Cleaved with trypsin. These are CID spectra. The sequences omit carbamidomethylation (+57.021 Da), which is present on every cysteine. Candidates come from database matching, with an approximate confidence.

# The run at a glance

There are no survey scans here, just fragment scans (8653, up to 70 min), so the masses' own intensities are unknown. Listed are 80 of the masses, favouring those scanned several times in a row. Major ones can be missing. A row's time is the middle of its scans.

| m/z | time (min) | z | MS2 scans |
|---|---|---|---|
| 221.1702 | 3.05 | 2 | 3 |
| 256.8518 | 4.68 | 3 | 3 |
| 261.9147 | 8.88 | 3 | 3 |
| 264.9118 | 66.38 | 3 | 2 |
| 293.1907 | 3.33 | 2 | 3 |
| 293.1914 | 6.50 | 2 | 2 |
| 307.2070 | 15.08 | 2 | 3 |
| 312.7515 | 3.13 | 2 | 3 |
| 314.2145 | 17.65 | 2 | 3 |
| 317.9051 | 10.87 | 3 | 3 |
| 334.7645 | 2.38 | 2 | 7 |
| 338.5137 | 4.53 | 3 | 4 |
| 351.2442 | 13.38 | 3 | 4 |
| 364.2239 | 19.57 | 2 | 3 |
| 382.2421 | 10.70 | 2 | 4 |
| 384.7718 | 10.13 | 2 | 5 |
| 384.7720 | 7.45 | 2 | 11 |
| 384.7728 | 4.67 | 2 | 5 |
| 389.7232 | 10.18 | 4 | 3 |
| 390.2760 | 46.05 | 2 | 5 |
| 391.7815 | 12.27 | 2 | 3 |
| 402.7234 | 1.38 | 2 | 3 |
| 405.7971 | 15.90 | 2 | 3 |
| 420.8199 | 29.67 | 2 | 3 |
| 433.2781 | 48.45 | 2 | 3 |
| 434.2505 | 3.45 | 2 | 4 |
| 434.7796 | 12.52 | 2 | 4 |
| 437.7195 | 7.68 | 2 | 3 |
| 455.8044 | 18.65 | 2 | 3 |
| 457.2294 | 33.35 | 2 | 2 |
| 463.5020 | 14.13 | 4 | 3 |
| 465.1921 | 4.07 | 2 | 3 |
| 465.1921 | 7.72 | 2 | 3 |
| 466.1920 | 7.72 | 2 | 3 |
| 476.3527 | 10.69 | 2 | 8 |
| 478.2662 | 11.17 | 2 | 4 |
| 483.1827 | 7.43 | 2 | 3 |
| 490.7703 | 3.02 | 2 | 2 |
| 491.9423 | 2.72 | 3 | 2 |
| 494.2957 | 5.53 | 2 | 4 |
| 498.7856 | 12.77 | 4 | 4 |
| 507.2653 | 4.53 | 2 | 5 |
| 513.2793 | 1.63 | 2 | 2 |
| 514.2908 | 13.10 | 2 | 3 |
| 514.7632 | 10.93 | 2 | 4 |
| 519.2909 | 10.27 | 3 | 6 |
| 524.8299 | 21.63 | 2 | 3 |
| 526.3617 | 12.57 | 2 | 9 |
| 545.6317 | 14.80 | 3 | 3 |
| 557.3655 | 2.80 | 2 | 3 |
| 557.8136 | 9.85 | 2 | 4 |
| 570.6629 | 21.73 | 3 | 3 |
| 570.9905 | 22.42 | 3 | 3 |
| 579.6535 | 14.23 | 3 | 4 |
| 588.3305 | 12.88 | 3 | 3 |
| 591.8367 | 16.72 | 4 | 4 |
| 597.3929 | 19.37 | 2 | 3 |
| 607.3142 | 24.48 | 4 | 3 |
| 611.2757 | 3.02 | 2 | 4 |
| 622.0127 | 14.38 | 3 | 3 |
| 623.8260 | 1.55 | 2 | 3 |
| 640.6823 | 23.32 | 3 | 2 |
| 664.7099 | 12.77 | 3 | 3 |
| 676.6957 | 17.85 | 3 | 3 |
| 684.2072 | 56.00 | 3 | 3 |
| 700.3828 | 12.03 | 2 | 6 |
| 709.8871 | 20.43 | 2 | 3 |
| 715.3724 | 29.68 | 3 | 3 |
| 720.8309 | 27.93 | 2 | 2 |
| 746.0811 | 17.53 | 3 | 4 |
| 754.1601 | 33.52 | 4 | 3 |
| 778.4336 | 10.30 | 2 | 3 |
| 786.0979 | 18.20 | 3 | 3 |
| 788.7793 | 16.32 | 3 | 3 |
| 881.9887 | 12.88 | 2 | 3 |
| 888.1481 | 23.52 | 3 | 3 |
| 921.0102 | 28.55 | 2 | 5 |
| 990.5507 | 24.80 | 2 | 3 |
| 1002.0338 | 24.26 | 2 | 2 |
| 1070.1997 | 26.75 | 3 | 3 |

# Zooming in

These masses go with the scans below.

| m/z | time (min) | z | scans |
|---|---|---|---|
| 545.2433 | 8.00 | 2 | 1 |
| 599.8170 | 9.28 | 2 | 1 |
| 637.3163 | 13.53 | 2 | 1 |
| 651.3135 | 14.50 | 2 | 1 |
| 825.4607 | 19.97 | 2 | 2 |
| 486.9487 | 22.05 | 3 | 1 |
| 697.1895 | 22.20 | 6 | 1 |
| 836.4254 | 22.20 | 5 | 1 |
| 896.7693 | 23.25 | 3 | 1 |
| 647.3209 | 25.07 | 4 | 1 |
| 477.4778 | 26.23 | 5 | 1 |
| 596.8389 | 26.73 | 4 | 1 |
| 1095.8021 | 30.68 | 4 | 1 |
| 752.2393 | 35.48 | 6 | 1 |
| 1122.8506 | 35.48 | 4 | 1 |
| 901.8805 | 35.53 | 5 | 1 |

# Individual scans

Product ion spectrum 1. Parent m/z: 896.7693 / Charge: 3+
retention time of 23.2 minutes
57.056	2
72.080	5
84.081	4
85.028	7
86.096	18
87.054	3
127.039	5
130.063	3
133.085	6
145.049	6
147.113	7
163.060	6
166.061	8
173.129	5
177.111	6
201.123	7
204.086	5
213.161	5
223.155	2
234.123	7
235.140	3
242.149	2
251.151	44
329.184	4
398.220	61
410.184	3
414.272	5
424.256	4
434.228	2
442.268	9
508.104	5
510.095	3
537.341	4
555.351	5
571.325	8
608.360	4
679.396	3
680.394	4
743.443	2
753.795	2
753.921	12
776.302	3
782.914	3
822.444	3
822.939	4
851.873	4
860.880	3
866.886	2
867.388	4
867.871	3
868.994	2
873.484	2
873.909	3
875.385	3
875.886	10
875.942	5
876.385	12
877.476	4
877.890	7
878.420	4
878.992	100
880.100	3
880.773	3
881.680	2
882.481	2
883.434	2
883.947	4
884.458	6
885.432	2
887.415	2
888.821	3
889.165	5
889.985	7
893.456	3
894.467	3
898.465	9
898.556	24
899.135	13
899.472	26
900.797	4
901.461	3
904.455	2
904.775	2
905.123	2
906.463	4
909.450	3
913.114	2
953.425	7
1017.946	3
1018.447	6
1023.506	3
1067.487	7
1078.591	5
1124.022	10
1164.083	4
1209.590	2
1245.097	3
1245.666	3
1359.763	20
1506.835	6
Annotated peaks:
953.425	y17++
1017.946	y18++ +E
1067.487	y19++ +V
1124.022	y20++ +I
201.123	b2 +TV
329.184	b4 +AG
442.268	b5 +I
555.351	b6 +I
909.450	b18++
424.256	b5-H2O
537.341	b6-H2O
173.129	a2
414.272	a5
72.080	V immonium
86.096	L/I immonium
87.054	N immonium
1018.447	y18++ M+1
Proposed peptide: TVAGIIVEPIQSEGGDNHATDDFFR [highly likely]

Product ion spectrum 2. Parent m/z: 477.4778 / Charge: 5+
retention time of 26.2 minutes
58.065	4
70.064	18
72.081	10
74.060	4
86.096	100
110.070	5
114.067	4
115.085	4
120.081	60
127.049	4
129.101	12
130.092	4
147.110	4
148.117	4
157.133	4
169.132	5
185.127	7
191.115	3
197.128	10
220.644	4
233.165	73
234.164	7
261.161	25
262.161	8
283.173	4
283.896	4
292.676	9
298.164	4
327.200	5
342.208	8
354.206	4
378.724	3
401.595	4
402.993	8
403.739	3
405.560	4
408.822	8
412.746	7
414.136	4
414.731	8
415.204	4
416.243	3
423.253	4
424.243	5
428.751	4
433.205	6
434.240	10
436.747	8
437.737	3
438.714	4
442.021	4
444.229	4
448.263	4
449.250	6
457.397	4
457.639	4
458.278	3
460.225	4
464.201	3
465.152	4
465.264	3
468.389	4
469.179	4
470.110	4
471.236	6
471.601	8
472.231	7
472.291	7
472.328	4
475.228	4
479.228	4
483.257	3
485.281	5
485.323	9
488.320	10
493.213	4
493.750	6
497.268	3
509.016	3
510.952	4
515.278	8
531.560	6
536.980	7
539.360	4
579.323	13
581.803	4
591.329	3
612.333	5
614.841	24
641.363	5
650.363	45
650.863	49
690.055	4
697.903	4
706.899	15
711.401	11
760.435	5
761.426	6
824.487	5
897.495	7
Annotated peaks:
147.110	y1 +K
74.060	y1++
760.435	y7
897.495	y8 +H
449.250	y8++
579.323	y10++ +FL
614.841	y11++ +A
650.363	y12++ +A
706.899	y13++ +L
471.601	y13+++
536.980	y15+++ +PV
261.161	b2 +FL
433.205	b4 +GD
436.747	b8++
129.101	y1-H2O
485.281	y4-H2O
497.268	y9-NH3++
641.363	y12-H2O++
697.903	y13-H2O++
415.204	b4-H2O
233.165	a2
157.133	internal LA-CO
169.132	internal PV-CO
185.127	internal LA
197.128	internal PV
327.200	internal KTP
70.064	P immonium
72.081	V immonium
86.096	L/I immonium
110.070	H immonium
120.081	F immonium
650.863	y12++ M+1
Proposed peptide: FLGDIKTPVLAAFLHGISNNKK [almost certain]

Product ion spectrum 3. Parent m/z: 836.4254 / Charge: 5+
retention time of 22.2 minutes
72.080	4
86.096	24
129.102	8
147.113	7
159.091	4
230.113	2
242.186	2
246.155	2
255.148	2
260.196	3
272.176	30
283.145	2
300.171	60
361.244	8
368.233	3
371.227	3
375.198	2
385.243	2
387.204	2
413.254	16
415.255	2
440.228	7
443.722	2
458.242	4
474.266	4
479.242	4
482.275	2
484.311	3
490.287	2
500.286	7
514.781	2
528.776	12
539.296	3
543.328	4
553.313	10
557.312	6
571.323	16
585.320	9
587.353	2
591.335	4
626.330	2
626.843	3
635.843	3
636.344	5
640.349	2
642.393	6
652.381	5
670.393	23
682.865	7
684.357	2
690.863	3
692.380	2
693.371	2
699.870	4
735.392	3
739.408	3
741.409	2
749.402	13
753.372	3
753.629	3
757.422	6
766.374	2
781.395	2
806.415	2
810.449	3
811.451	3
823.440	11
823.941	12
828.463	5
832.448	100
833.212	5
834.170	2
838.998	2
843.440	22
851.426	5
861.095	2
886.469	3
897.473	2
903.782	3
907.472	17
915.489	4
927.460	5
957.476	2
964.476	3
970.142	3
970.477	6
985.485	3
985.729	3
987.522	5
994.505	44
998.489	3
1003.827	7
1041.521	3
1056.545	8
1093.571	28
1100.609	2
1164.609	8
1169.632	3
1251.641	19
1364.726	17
Annotated peaks:
246.155	y2 +AR
375.198	y3 +E
474.266	y4 +V
587.353	y5 +I
886.469	y9
987.522	y10 +T
1100.609	y11 +I
903.782	y24+++
927.460	y25+++ +A
970.142	y26+++ +Q
1003.827	y27+++ +T
1041.521	y28+++ +I
242.186	b2 +IK
443.722	b7++
957.476	b8 +A
479.242	b8++
1056.545	b9 +V
528.776	b9++
1169.632	b10 +I
585.320	b10++
635.843	b11++ +T
699.870	b12++ +Q
735.392	b13++ +A
811.451	y8-H2O
985.485	y18-NH3++
626.330	b5-NH3
626.843	b11-H2O++
690.863	b12-H2O++
72.080	V immonium
86.096	L/I immonium
970.477	y26+++ M+1
Proposed peptide: IKYTHNEAVITQAEVEEVHQFTPFHEITGGNAIVEAR [highly likely]

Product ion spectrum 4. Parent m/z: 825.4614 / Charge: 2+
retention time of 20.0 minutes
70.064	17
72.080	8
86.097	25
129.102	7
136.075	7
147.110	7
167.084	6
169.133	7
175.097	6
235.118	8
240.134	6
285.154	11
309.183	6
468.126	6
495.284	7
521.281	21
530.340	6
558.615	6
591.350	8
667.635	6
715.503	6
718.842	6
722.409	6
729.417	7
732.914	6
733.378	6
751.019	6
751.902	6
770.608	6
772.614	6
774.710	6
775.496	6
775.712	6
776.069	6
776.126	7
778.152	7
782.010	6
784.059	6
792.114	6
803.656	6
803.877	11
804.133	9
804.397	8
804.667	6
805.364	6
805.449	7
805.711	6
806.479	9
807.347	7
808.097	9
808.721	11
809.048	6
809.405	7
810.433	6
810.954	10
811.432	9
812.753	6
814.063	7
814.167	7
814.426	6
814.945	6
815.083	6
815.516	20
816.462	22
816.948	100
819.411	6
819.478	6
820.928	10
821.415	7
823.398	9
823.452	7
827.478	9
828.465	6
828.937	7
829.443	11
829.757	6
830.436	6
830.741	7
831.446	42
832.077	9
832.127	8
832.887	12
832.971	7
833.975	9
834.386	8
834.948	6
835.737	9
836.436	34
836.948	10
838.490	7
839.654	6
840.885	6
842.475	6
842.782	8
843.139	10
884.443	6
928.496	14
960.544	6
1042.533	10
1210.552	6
Annotated peaks:
530.340	y4
831.446	y6 +WD
928.496	y7 +P
1042.533	y8 +N
732.914	y12++
495.284	b5
722.409	b7 +LN
819.478	b8 +P
814.426	y6-NH3
591.350	b6-NH3
816.462	precursor-H2O++
816.948	precursor-NH3++
70.064	P immonium
72.080	V immonium
86.097	L/I immonium
Proposed peptide: QGPIVLNPWDQVKR [less likely]

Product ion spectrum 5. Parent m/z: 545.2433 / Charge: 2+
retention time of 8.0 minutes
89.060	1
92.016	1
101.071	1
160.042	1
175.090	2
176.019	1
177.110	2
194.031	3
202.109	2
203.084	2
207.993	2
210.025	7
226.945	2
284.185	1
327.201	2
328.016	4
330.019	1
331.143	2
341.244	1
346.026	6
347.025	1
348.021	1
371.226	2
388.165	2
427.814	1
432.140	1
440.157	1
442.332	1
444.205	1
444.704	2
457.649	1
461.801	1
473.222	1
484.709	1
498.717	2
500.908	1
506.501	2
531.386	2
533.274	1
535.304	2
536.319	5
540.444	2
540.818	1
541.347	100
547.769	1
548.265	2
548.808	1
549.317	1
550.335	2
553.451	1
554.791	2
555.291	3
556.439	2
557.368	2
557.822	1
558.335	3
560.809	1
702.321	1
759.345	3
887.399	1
Annotated peaks: nothing assigned
Proposed peptide: unknown

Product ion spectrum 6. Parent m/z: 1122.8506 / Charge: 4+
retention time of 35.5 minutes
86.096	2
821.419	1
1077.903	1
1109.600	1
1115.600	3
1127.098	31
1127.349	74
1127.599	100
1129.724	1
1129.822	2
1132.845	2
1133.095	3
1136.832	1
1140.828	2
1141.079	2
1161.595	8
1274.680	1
Annotated peaks:
1161.595	y11
1274.680	y12 +L
821.419	y15++ +EHT
86.096	L/I immonium
Proposed peptide: IRN[Ammonia-loss]DDLNYIQTLLTVSLTLHLLQADEHTLPIAADLMTSSR [less likely] or IRNDDLN[Ammonia-loss]YIQTLLTVSLTLHLLQADEHTLPIAADLMTSSR [less likely] or IRNDDLNYIQ[Ammonia-loss]TLLTVSLTLHLLQADEHTLPIAADLMTSSR [less likely] or IRNDDLNYIQTLLTVSLTLHLLQ[Ammonia-loss]ADEHTLPIAADLMTSSR [less likely]

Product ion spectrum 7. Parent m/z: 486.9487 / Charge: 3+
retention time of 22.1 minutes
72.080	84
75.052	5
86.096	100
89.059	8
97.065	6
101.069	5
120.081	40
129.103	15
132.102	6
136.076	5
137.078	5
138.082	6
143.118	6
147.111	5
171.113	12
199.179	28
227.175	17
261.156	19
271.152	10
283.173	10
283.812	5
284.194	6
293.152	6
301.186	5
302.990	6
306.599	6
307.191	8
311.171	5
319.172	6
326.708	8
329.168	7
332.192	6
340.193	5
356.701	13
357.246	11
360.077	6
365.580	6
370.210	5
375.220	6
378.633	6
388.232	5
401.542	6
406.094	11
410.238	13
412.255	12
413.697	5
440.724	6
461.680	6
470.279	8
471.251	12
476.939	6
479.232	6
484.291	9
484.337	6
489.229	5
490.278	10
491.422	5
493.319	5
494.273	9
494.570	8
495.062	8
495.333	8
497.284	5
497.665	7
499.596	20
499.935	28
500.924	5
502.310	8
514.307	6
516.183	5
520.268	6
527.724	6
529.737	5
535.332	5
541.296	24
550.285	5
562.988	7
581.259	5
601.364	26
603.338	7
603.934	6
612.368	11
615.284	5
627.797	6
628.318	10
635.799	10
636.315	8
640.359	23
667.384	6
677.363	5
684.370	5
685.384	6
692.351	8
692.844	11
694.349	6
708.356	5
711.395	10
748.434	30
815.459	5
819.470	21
Annotated peaks:
147.111	y1 +K
261.156	y2 +N
601.364	y5 +INI
301.186	y5++
748.434	y6 +F
819.470	y7 +A
410.238	y7++
227.175	b2 +IL
284.194	b3 +G
412.255	b4 +Q
541.296	b5 +E
640.359	b6 +V
711.395	b7 +A
129.103	y1-H2O
471.251	y4-NH3
199.179	a2
612.368	a6
143.118	internal LG-CO
171.113	internal LG
72.080	V immonium
86.096	L/I immonium
101.069	Q immonium
120.081	F immonium
Proposed peptide: ILGQEVAFININK [almost certain]

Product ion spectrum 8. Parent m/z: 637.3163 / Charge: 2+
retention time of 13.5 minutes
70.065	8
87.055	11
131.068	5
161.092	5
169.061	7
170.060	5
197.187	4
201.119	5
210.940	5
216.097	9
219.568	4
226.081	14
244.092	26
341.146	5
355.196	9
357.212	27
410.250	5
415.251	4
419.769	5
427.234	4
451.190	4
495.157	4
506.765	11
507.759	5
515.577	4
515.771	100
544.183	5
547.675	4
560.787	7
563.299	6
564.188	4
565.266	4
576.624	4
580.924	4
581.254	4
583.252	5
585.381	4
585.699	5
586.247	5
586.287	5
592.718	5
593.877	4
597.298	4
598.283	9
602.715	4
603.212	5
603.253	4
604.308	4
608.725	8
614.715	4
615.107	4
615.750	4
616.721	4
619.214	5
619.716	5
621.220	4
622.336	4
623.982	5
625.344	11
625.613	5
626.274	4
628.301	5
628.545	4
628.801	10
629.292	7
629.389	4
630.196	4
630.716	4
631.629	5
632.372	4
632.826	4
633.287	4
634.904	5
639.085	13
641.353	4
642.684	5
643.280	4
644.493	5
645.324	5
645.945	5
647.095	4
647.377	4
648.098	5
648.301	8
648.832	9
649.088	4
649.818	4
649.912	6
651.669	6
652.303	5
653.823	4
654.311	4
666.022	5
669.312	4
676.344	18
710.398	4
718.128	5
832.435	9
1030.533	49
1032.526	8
Annotated peaks:
676.344	y6
832.435	y8 +GV
1030.533	y10 +PT
515.771	y10++
244.092	b2 +NE
341.146	b3 +P
598.283	b6 +TGV
506.765	y10-H2O++
226.081	b2-H2O
581.254	b6-NH3
87.055	a1
216.097	a2
628.801	precursor-NH3++
355.196	internal PTGV
70.065	P immonium
Proposed peptide: NEPTGVAVMEAR [about even]

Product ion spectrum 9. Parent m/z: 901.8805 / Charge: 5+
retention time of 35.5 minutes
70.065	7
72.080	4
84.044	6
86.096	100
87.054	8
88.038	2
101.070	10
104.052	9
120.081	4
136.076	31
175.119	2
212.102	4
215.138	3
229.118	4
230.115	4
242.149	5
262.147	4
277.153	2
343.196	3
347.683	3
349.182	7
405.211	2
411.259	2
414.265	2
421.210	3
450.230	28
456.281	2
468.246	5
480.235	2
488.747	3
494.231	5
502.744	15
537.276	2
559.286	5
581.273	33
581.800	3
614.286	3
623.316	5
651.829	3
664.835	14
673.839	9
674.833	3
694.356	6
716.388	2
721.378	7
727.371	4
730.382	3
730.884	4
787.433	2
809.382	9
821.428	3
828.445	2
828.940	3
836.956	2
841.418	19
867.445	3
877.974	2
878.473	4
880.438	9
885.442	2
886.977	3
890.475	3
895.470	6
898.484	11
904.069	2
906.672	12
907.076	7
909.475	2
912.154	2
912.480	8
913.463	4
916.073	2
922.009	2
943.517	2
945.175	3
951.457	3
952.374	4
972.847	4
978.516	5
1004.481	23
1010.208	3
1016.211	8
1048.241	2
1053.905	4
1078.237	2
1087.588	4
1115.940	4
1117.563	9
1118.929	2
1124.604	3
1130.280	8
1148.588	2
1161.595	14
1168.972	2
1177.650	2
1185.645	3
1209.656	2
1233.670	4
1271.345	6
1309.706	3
Annotated peaks:
175.119	y1 +R
349.182	y3 +SS
450.230	y4 +T
581.273	y5 +M
694.356	y6 +L
347.683	y6++
809.382	y7 +D
951.457	y9 +AA
1161.595	y11 +PI
978.516	y27+++
1016.211	y28+++ +L
1053.905	y29+++ +L
1087.588	y30+++ +T
1130.280	y31+++ +Q
614.286	b5
727.371	b6 +L
841.418	b7 +N
421.210	b7++
1004.481	b8 +Y
502.744	b8++
1117.563	b9 +I
559.286	b9++
623.316	b10++ +Q
673.839	b11++ +T
730.382	b12++ +L
886.977	b15++ +LTV
1185.645	b31+++
1271.345	b34+++ +AAD
494.231	b8-NH3++
664.835	b11-H2O++
721.378	b12-H2O++
828.445	b14-H2O++
828.940	b14-NH3++
877.974	b15-H2O++
878.473	b15-NH3++
898.484	precursor-NH3^5
212.102	internal QT-H2O
215.138	internal TL
229.118	internal DL
230.115	internal QT
242.149	internal IQ
277.153	internal YI
343.196	internal IQT
405.211	internal YIQ
456.281	internal IQTL
468.246	internal PIAAD
70.065	P immonium
72.080	V immonium
84.044	E-H2O immonium
86.096	L/I immonium
87.054	N immonium
88.038	D immonium
101.070	Q immonium
104.052	M immonium
136.076	Y immonium
730.884	b12++ M+1
Proposed peptide: IRNDDLNYIQTLLTVSLTLHLLQADEHTLPIAADLMTSSR [almost certain]

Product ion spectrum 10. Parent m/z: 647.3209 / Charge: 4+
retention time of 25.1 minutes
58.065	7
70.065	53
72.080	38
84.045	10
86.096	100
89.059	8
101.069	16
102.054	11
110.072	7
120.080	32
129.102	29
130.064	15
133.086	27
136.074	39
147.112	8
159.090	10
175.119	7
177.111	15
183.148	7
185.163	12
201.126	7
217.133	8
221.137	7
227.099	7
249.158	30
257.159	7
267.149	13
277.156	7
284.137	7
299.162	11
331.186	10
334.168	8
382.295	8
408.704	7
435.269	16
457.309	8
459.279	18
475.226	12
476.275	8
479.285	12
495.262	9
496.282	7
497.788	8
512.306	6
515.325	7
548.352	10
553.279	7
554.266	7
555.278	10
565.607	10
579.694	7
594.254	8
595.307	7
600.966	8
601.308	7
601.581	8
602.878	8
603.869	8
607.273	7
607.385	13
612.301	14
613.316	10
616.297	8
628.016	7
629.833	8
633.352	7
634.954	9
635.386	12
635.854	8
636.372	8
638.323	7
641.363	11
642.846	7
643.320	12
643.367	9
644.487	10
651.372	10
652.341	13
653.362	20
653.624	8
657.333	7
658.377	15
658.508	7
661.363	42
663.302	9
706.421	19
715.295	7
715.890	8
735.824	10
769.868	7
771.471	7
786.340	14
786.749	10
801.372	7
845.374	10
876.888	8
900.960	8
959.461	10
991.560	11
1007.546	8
Annotated peaks:
175.119	y1 +R
435.269	y3 +LF
548.352	y4 +L
635.386	y5 +S
706.421	y6 +A
652.341	y10++
900.960	y14++
600.966	y14+++
277.156	b2 +IY
715.295	b6
786.340	b7 +A
876.888	b14++
249.158	a2
70.065	P immonium
84.045	E-H2O immonium
86.096	L/I immonium
101.069	Q immonium
102.054	E immonium
110.072	H immonium
120.080	F immonium
136.074	Y immonium
159.090	W immonium
Proposed peptide: IYHGEDAPDERWPWQASLLFR [almost certain]

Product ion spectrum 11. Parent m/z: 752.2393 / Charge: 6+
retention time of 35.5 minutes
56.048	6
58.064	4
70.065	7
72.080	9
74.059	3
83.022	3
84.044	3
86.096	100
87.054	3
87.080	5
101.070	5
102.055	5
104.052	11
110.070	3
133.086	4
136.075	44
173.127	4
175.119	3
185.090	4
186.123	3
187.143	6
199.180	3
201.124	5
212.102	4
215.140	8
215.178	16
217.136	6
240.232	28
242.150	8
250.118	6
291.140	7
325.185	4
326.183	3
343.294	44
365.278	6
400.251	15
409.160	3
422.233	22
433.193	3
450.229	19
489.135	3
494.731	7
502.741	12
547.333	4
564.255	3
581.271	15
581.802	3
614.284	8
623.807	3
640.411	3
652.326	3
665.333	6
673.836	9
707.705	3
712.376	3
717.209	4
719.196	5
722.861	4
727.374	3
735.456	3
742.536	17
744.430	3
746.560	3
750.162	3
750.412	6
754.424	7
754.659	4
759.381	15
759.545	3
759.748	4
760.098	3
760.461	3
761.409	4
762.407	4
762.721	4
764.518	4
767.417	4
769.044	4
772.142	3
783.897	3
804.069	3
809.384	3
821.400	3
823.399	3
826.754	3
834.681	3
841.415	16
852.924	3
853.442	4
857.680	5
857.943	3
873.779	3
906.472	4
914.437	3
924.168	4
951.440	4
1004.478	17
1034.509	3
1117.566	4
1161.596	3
Annotated peaks:
175.119	y1 +R
450.229	y4 +TSS
581.271	y5 +M
291.140	y5++
809.384	y7 +DL
951.440	y9 +AA
1161.596	y11 +PI
914.437	y17++
614.284	b5
727.374	b6 +L
841.415	b7 +N
1004.478	b8 +Y
502.741	b8++
1117.566	b9 +I
673.836	b11++ +QT
564.255	y5-NH3
823.399	b7-H2O
665.333	b11-NH3++
173.127	internal TV-CO
187.143	internal TL-CO
201.124	internal TV
215.140	internal TL
242.150	internal IQ
70.065	P immonium
72.080	V immonium
74.059	T immonium
84.044	E-H2O immonium
86.096	L/I immonium
87.054	N immonium
101.070	Q immonium
102.055	E immonium
104.052	M immonium
110.070	H immonium
136.075	Y immonium
Proposed peptide: IRNDDLNYIQTLLTVSLTLHLLQADEHTLPIAADLMTSSR at M+3 [highly likely]

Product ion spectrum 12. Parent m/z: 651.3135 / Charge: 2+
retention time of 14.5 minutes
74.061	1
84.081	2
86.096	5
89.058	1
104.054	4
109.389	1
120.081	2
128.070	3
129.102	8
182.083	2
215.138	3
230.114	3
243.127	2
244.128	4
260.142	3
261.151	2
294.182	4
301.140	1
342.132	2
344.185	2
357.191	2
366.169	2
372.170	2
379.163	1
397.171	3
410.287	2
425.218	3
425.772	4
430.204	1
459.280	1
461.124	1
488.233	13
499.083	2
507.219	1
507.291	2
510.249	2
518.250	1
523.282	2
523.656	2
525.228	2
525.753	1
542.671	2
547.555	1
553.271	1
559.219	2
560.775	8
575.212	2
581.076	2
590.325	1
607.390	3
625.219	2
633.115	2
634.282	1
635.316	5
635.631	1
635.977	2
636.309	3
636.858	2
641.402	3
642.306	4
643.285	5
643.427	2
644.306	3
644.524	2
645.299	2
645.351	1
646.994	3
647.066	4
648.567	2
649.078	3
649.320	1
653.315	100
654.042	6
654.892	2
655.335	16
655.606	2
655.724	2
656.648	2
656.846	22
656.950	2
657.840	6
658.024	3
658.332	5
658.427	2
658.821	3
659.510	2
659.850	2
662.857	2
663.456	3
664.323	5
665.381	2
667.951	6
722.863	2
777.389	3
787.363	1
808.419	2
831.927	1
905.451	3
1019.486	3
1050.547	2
Annotated peaks:
182.083	y1 +Y
397.171	y3 +NT
525.228	y4 +Q
430.204	b4
777.389	b7 +SFI
905.451	b8 +Q
1019.486	b9 +N
510.249	b9++
560.775	b10++ +T
379.163	y3-H2O
507.219	y4-H2O
642.306	precursor-H2O++
74.061	T immonium
86.096	L/I immonium
120.081	F immonium
Proposed peptide: SRDASFIQNTY [about even]

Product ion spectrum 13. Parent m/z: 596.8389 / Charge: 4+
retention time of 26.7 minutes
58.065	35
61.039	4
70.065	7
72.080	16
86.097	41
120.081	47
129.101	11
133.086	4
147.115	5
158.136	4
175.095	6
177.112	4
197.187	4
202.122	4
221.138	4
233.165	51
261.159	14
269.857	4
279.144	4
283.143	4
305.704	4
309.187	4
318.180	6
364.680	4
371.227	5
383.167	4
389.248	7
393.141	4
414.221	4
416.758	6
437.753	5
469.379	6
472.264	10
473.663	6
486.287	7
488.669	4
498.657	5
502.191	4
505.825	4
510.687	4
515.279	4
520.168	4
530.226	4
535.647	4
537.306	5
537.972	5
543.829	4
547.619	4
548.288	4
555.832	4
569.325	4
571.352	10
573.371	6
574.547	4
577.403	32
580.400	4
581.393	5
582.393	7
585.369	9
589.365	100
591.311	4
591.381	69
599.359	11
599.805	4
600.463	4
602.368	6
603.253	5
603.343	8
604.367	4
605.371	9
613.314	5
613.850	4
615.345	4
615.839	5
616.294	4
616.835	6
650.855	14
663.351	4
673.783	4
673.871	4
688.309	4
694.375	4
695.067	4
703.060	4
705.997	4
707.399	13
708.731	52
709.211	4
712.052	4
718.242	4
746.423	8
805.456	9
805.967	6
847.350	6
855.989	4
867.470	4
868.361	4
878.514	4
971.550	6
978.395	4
Against scan 2, the neutral mass is about 0.97 Da heavier. Recurring here: scan 2's b2 and y1. Shifted by that mass, divided by the ion's charge: that scan's y12++ to 650.855, y13++ to 707.399, y15+++ to 537.306.
Annotated peaks:
147.115	y1 +K
389.248	y3 +NK
591.311	y5 +SN[Deamidated]
615.345	y11++
650.855	y12++ +A
707.399	y13++ +L
805.456	y15++ +PV
537.306	y15+++
855.989	y16++ +T
708.731	y20+++
746.423	y21+++ +L
261.159	b2 +FL
318.180	b3 +G
971.550	b9
486.287	b9++
613.850	b12++ +LAA
129.101	y1-H2O
233.165	a2
599.359	internal PVLAAF
70.065	P immonium
72.080	V immonium
86.097	L/I immonium
120.081	F immonium
Proposed peptide: FLGDIKTPVLAAFLHGISN[Deamidated]NKK [highly likely] or FLGDIKTPVLAAFLHGISNN[Deamidated]KK [less likely]

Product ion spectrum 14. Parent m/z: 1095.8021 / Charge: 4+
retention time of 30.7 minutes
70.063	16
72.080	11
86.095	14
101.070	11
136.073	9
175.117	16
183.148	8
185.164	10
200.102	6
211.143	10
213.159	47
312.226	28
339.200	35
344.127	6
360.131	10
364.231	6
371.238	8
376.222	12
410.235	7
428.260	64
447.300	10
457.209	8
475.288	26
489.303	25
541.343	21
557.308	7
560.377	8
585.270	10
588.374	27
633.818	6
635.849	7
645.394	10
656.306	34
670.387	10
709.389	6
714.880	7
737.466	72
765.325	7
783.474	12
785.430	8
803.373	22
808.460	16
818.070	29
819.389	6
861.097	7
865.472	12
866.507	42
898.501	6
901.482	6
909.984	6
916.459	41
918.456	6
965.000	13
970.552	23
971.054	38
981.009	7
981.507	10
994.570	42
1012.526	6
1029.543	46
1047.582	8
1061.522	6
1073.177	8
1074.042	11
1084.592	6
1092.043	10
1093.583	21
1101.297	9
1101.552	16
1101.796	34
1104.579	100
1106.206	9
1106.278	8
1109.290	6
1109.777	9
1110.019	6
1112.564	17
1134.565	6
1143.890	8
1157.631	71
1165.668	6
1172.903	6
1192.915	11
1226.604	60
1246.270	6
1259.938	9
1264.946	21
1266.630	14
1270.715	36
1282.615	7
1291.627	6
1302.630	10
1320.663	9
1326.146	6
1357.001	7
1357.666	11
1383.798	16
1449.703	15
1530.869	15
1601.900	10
Annotated peaks:
175.117	y1 +R
1266.630	y12
633.818	y12++
981.009	y18++
1134.565	y20++ +FC
1226.604	y22++ +PS
818.070	y22+++
1326.146	y24++ +AQ
1264.946	y34+++
1302.630	y35+++ +L
1357.001	y36+++ +Y
213.159	b2 +VL
312.226	b3 +V
475.288	b4 +Y
588.374	b5 +L
645.394	b6 +G
808.460	b7 +Y
865.472	b8 +G
785.430	b14++
965.000	b17++ +CAQ
1192.915	b31+++
1047.582	b10-H2O
185.164	a2
560.377	a5
339.200	internal LQP
360.131	internal CAQ
376.222	internal LVY
489.303	internal LVYL
70.063	P immonium
72.080	V immonium
86.095	L/I immonium
101.070	Q immonium
136.073	Y immonium
981.507	y18++ M+1
Proposed peptide: VLVYLGYGSLVNKYCAQPSFCPNELLQPLHDLAAEASSR [highly likely]

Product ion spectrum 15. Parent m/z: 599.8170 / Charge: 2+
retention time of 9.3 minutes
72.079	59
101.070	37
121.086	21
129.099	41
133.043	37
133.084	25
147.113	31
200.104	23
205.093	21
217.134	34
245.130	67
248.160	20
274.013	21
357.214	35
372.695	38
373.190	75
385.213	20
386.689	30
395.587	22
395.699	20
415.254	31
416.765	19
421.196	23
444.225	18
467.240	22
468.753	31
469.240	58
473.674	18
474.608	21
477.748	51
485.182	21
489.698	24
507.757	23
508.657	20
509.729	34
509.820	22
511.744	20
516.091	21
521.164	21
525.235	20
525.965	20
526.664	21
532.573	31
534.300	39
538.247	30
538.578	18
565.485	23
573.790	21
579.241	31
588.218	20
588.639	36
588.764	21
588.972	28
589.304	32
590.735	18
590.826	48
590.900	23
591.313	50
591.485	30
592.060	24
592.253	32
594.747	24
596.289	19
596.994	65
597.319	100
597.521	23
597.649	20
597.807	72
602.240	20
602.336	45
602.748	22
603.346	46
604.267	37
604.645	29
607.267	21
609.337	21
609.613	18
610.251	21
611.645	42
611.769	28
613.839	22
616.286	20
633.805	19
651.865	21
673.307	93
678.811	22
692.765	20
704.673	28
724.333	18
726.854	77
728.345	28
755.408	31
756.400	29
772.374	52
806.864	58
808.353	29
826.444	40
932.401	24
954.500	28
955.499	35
Annotated peaks:
147.113	y1 +K
248.160	y2 +T
385.213	y3 +H
755.408	y7
826.444	y8 +A
954.500	y9 +Q
477.748	y9++
534.300	y10++ +I
245.130	b2 +MI
373.190	b3 +Q
444.225	b4 +A
468.753	y9-H2O++
469.240	y9-NH3++
467.240	b9-H2O++
217.134	a2
591.313	precursor-NH3++
101.070	Q immonium
Proposed peptide: MIQAGLEAHTK [almost certain]

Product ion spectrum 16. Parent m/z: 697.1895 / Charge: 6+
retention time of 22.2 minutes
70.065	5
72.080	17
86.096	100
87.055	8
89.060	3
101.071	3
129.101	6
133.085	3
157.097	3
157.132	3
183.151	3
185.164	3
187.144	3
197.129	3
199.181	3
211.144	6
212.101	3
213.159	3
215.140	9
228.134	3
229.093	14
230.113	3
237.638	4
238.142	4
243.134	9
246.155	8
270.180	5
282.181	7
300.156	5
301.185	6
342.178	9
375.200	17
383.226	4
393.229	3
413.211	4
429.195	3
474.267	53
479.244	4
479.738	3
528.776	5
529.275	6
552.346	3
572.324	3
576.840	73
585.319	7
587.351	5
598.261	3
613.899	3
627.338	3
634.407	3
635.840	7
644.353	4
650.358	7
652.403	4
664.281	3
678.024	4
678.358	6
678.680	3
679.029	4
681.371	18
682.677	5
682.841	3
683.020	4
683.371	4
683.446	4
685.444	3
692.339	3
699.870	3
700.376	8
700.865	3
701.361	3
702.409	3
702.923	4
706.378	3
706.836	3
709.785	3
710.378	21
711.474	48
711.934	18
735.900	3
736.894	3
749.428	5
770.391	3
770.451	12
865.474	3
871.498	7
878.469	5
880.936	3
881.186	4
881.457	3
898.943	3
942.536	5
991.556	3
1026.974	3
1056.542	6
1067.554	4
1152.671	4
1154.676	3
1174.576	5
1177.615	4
The same neutral mass as scan 3, at another charge and at about the same time. Shared peaks include that scan's b9++, b10++, b11++, b12++, y2, y3, y4 and y5.
Annotated peaks:
246.155	y2 +AR
375.200	y3 +E
474.267	y4 +V
237.638	y4++
587.351	y5 +I
479.244	b8++
1056.542	b9 +V
528.776	b9++
585.319	b10++ +I
635.840	b11++ +T
699.870	b12++ +Q
627.338	b11-NH3++
229.093	internal GGN
300.156	internal EAV
429.195	internal AEVE
70.065	P immonium
72.080	V immonium
86.096	L/I immonium
87.055	N immonium
101.071	Q immonium
529.275	b9++ M+1
Proposed peptide: IKYTHNEAVITQAEVEEVHQFTPFHEITGGNAIVEAR [highly likely]

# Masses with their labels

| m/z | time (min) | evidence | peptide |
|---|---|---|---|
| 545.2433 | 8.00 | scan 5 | not assigned |
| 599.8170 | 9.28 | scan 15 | MIQAGLEAHTK |
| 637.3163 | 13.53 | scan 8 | NEPTGVAVMEAR (only a guess) |
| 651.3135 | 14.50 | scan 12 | SRDASFIQNTY (only a guess) |
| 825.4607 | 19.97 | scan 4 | QGPIVLNPWDQVKR (only a guess) |
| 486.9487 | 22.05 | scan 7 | ILGQEVAFININK |
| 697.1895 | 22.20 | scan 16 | IKYTHNEAVITQAEVEEVHQFTPFHEITGGNAIVEAR |
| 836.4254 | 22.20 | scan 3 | IKYTHNEAVITQAEVEEVHQFTPFHEITGGNAIVEAR |
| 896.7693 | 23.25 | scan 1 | TVAGIIVEPIQSEGGDNHATDDFFR |
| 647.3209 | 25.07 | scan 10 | IYHGEDAPDERWPWQASLLFR |
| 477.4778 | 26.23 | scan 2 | FLGDIKTPVLAAFLHGISNNKK |
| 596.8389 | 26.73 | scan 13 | FLGDIKTPVLAAFLHGISN[Deamidated]NKK (site uncertain) |
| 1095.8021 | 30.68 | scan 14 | VLVYLGYGSLVNKYCAQPSFCPNELLQPLHDLAAEASSR |
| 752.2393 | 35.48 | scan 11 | IRNDDLNYIQTLLTVSLTLHLLQADEHTLPIAADLMTSSR at M+3 |
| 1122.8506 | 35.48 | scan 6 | IRN[Ammonia-loss]DDLNYIQTLLTVSLTLHLLQADEHTLPIAADLMTSSR (only a guess) |
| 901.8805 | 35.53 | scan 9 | IRNDDLNYIQTLLTVSLTLHLLQADEHTLPIAADLMTSSR |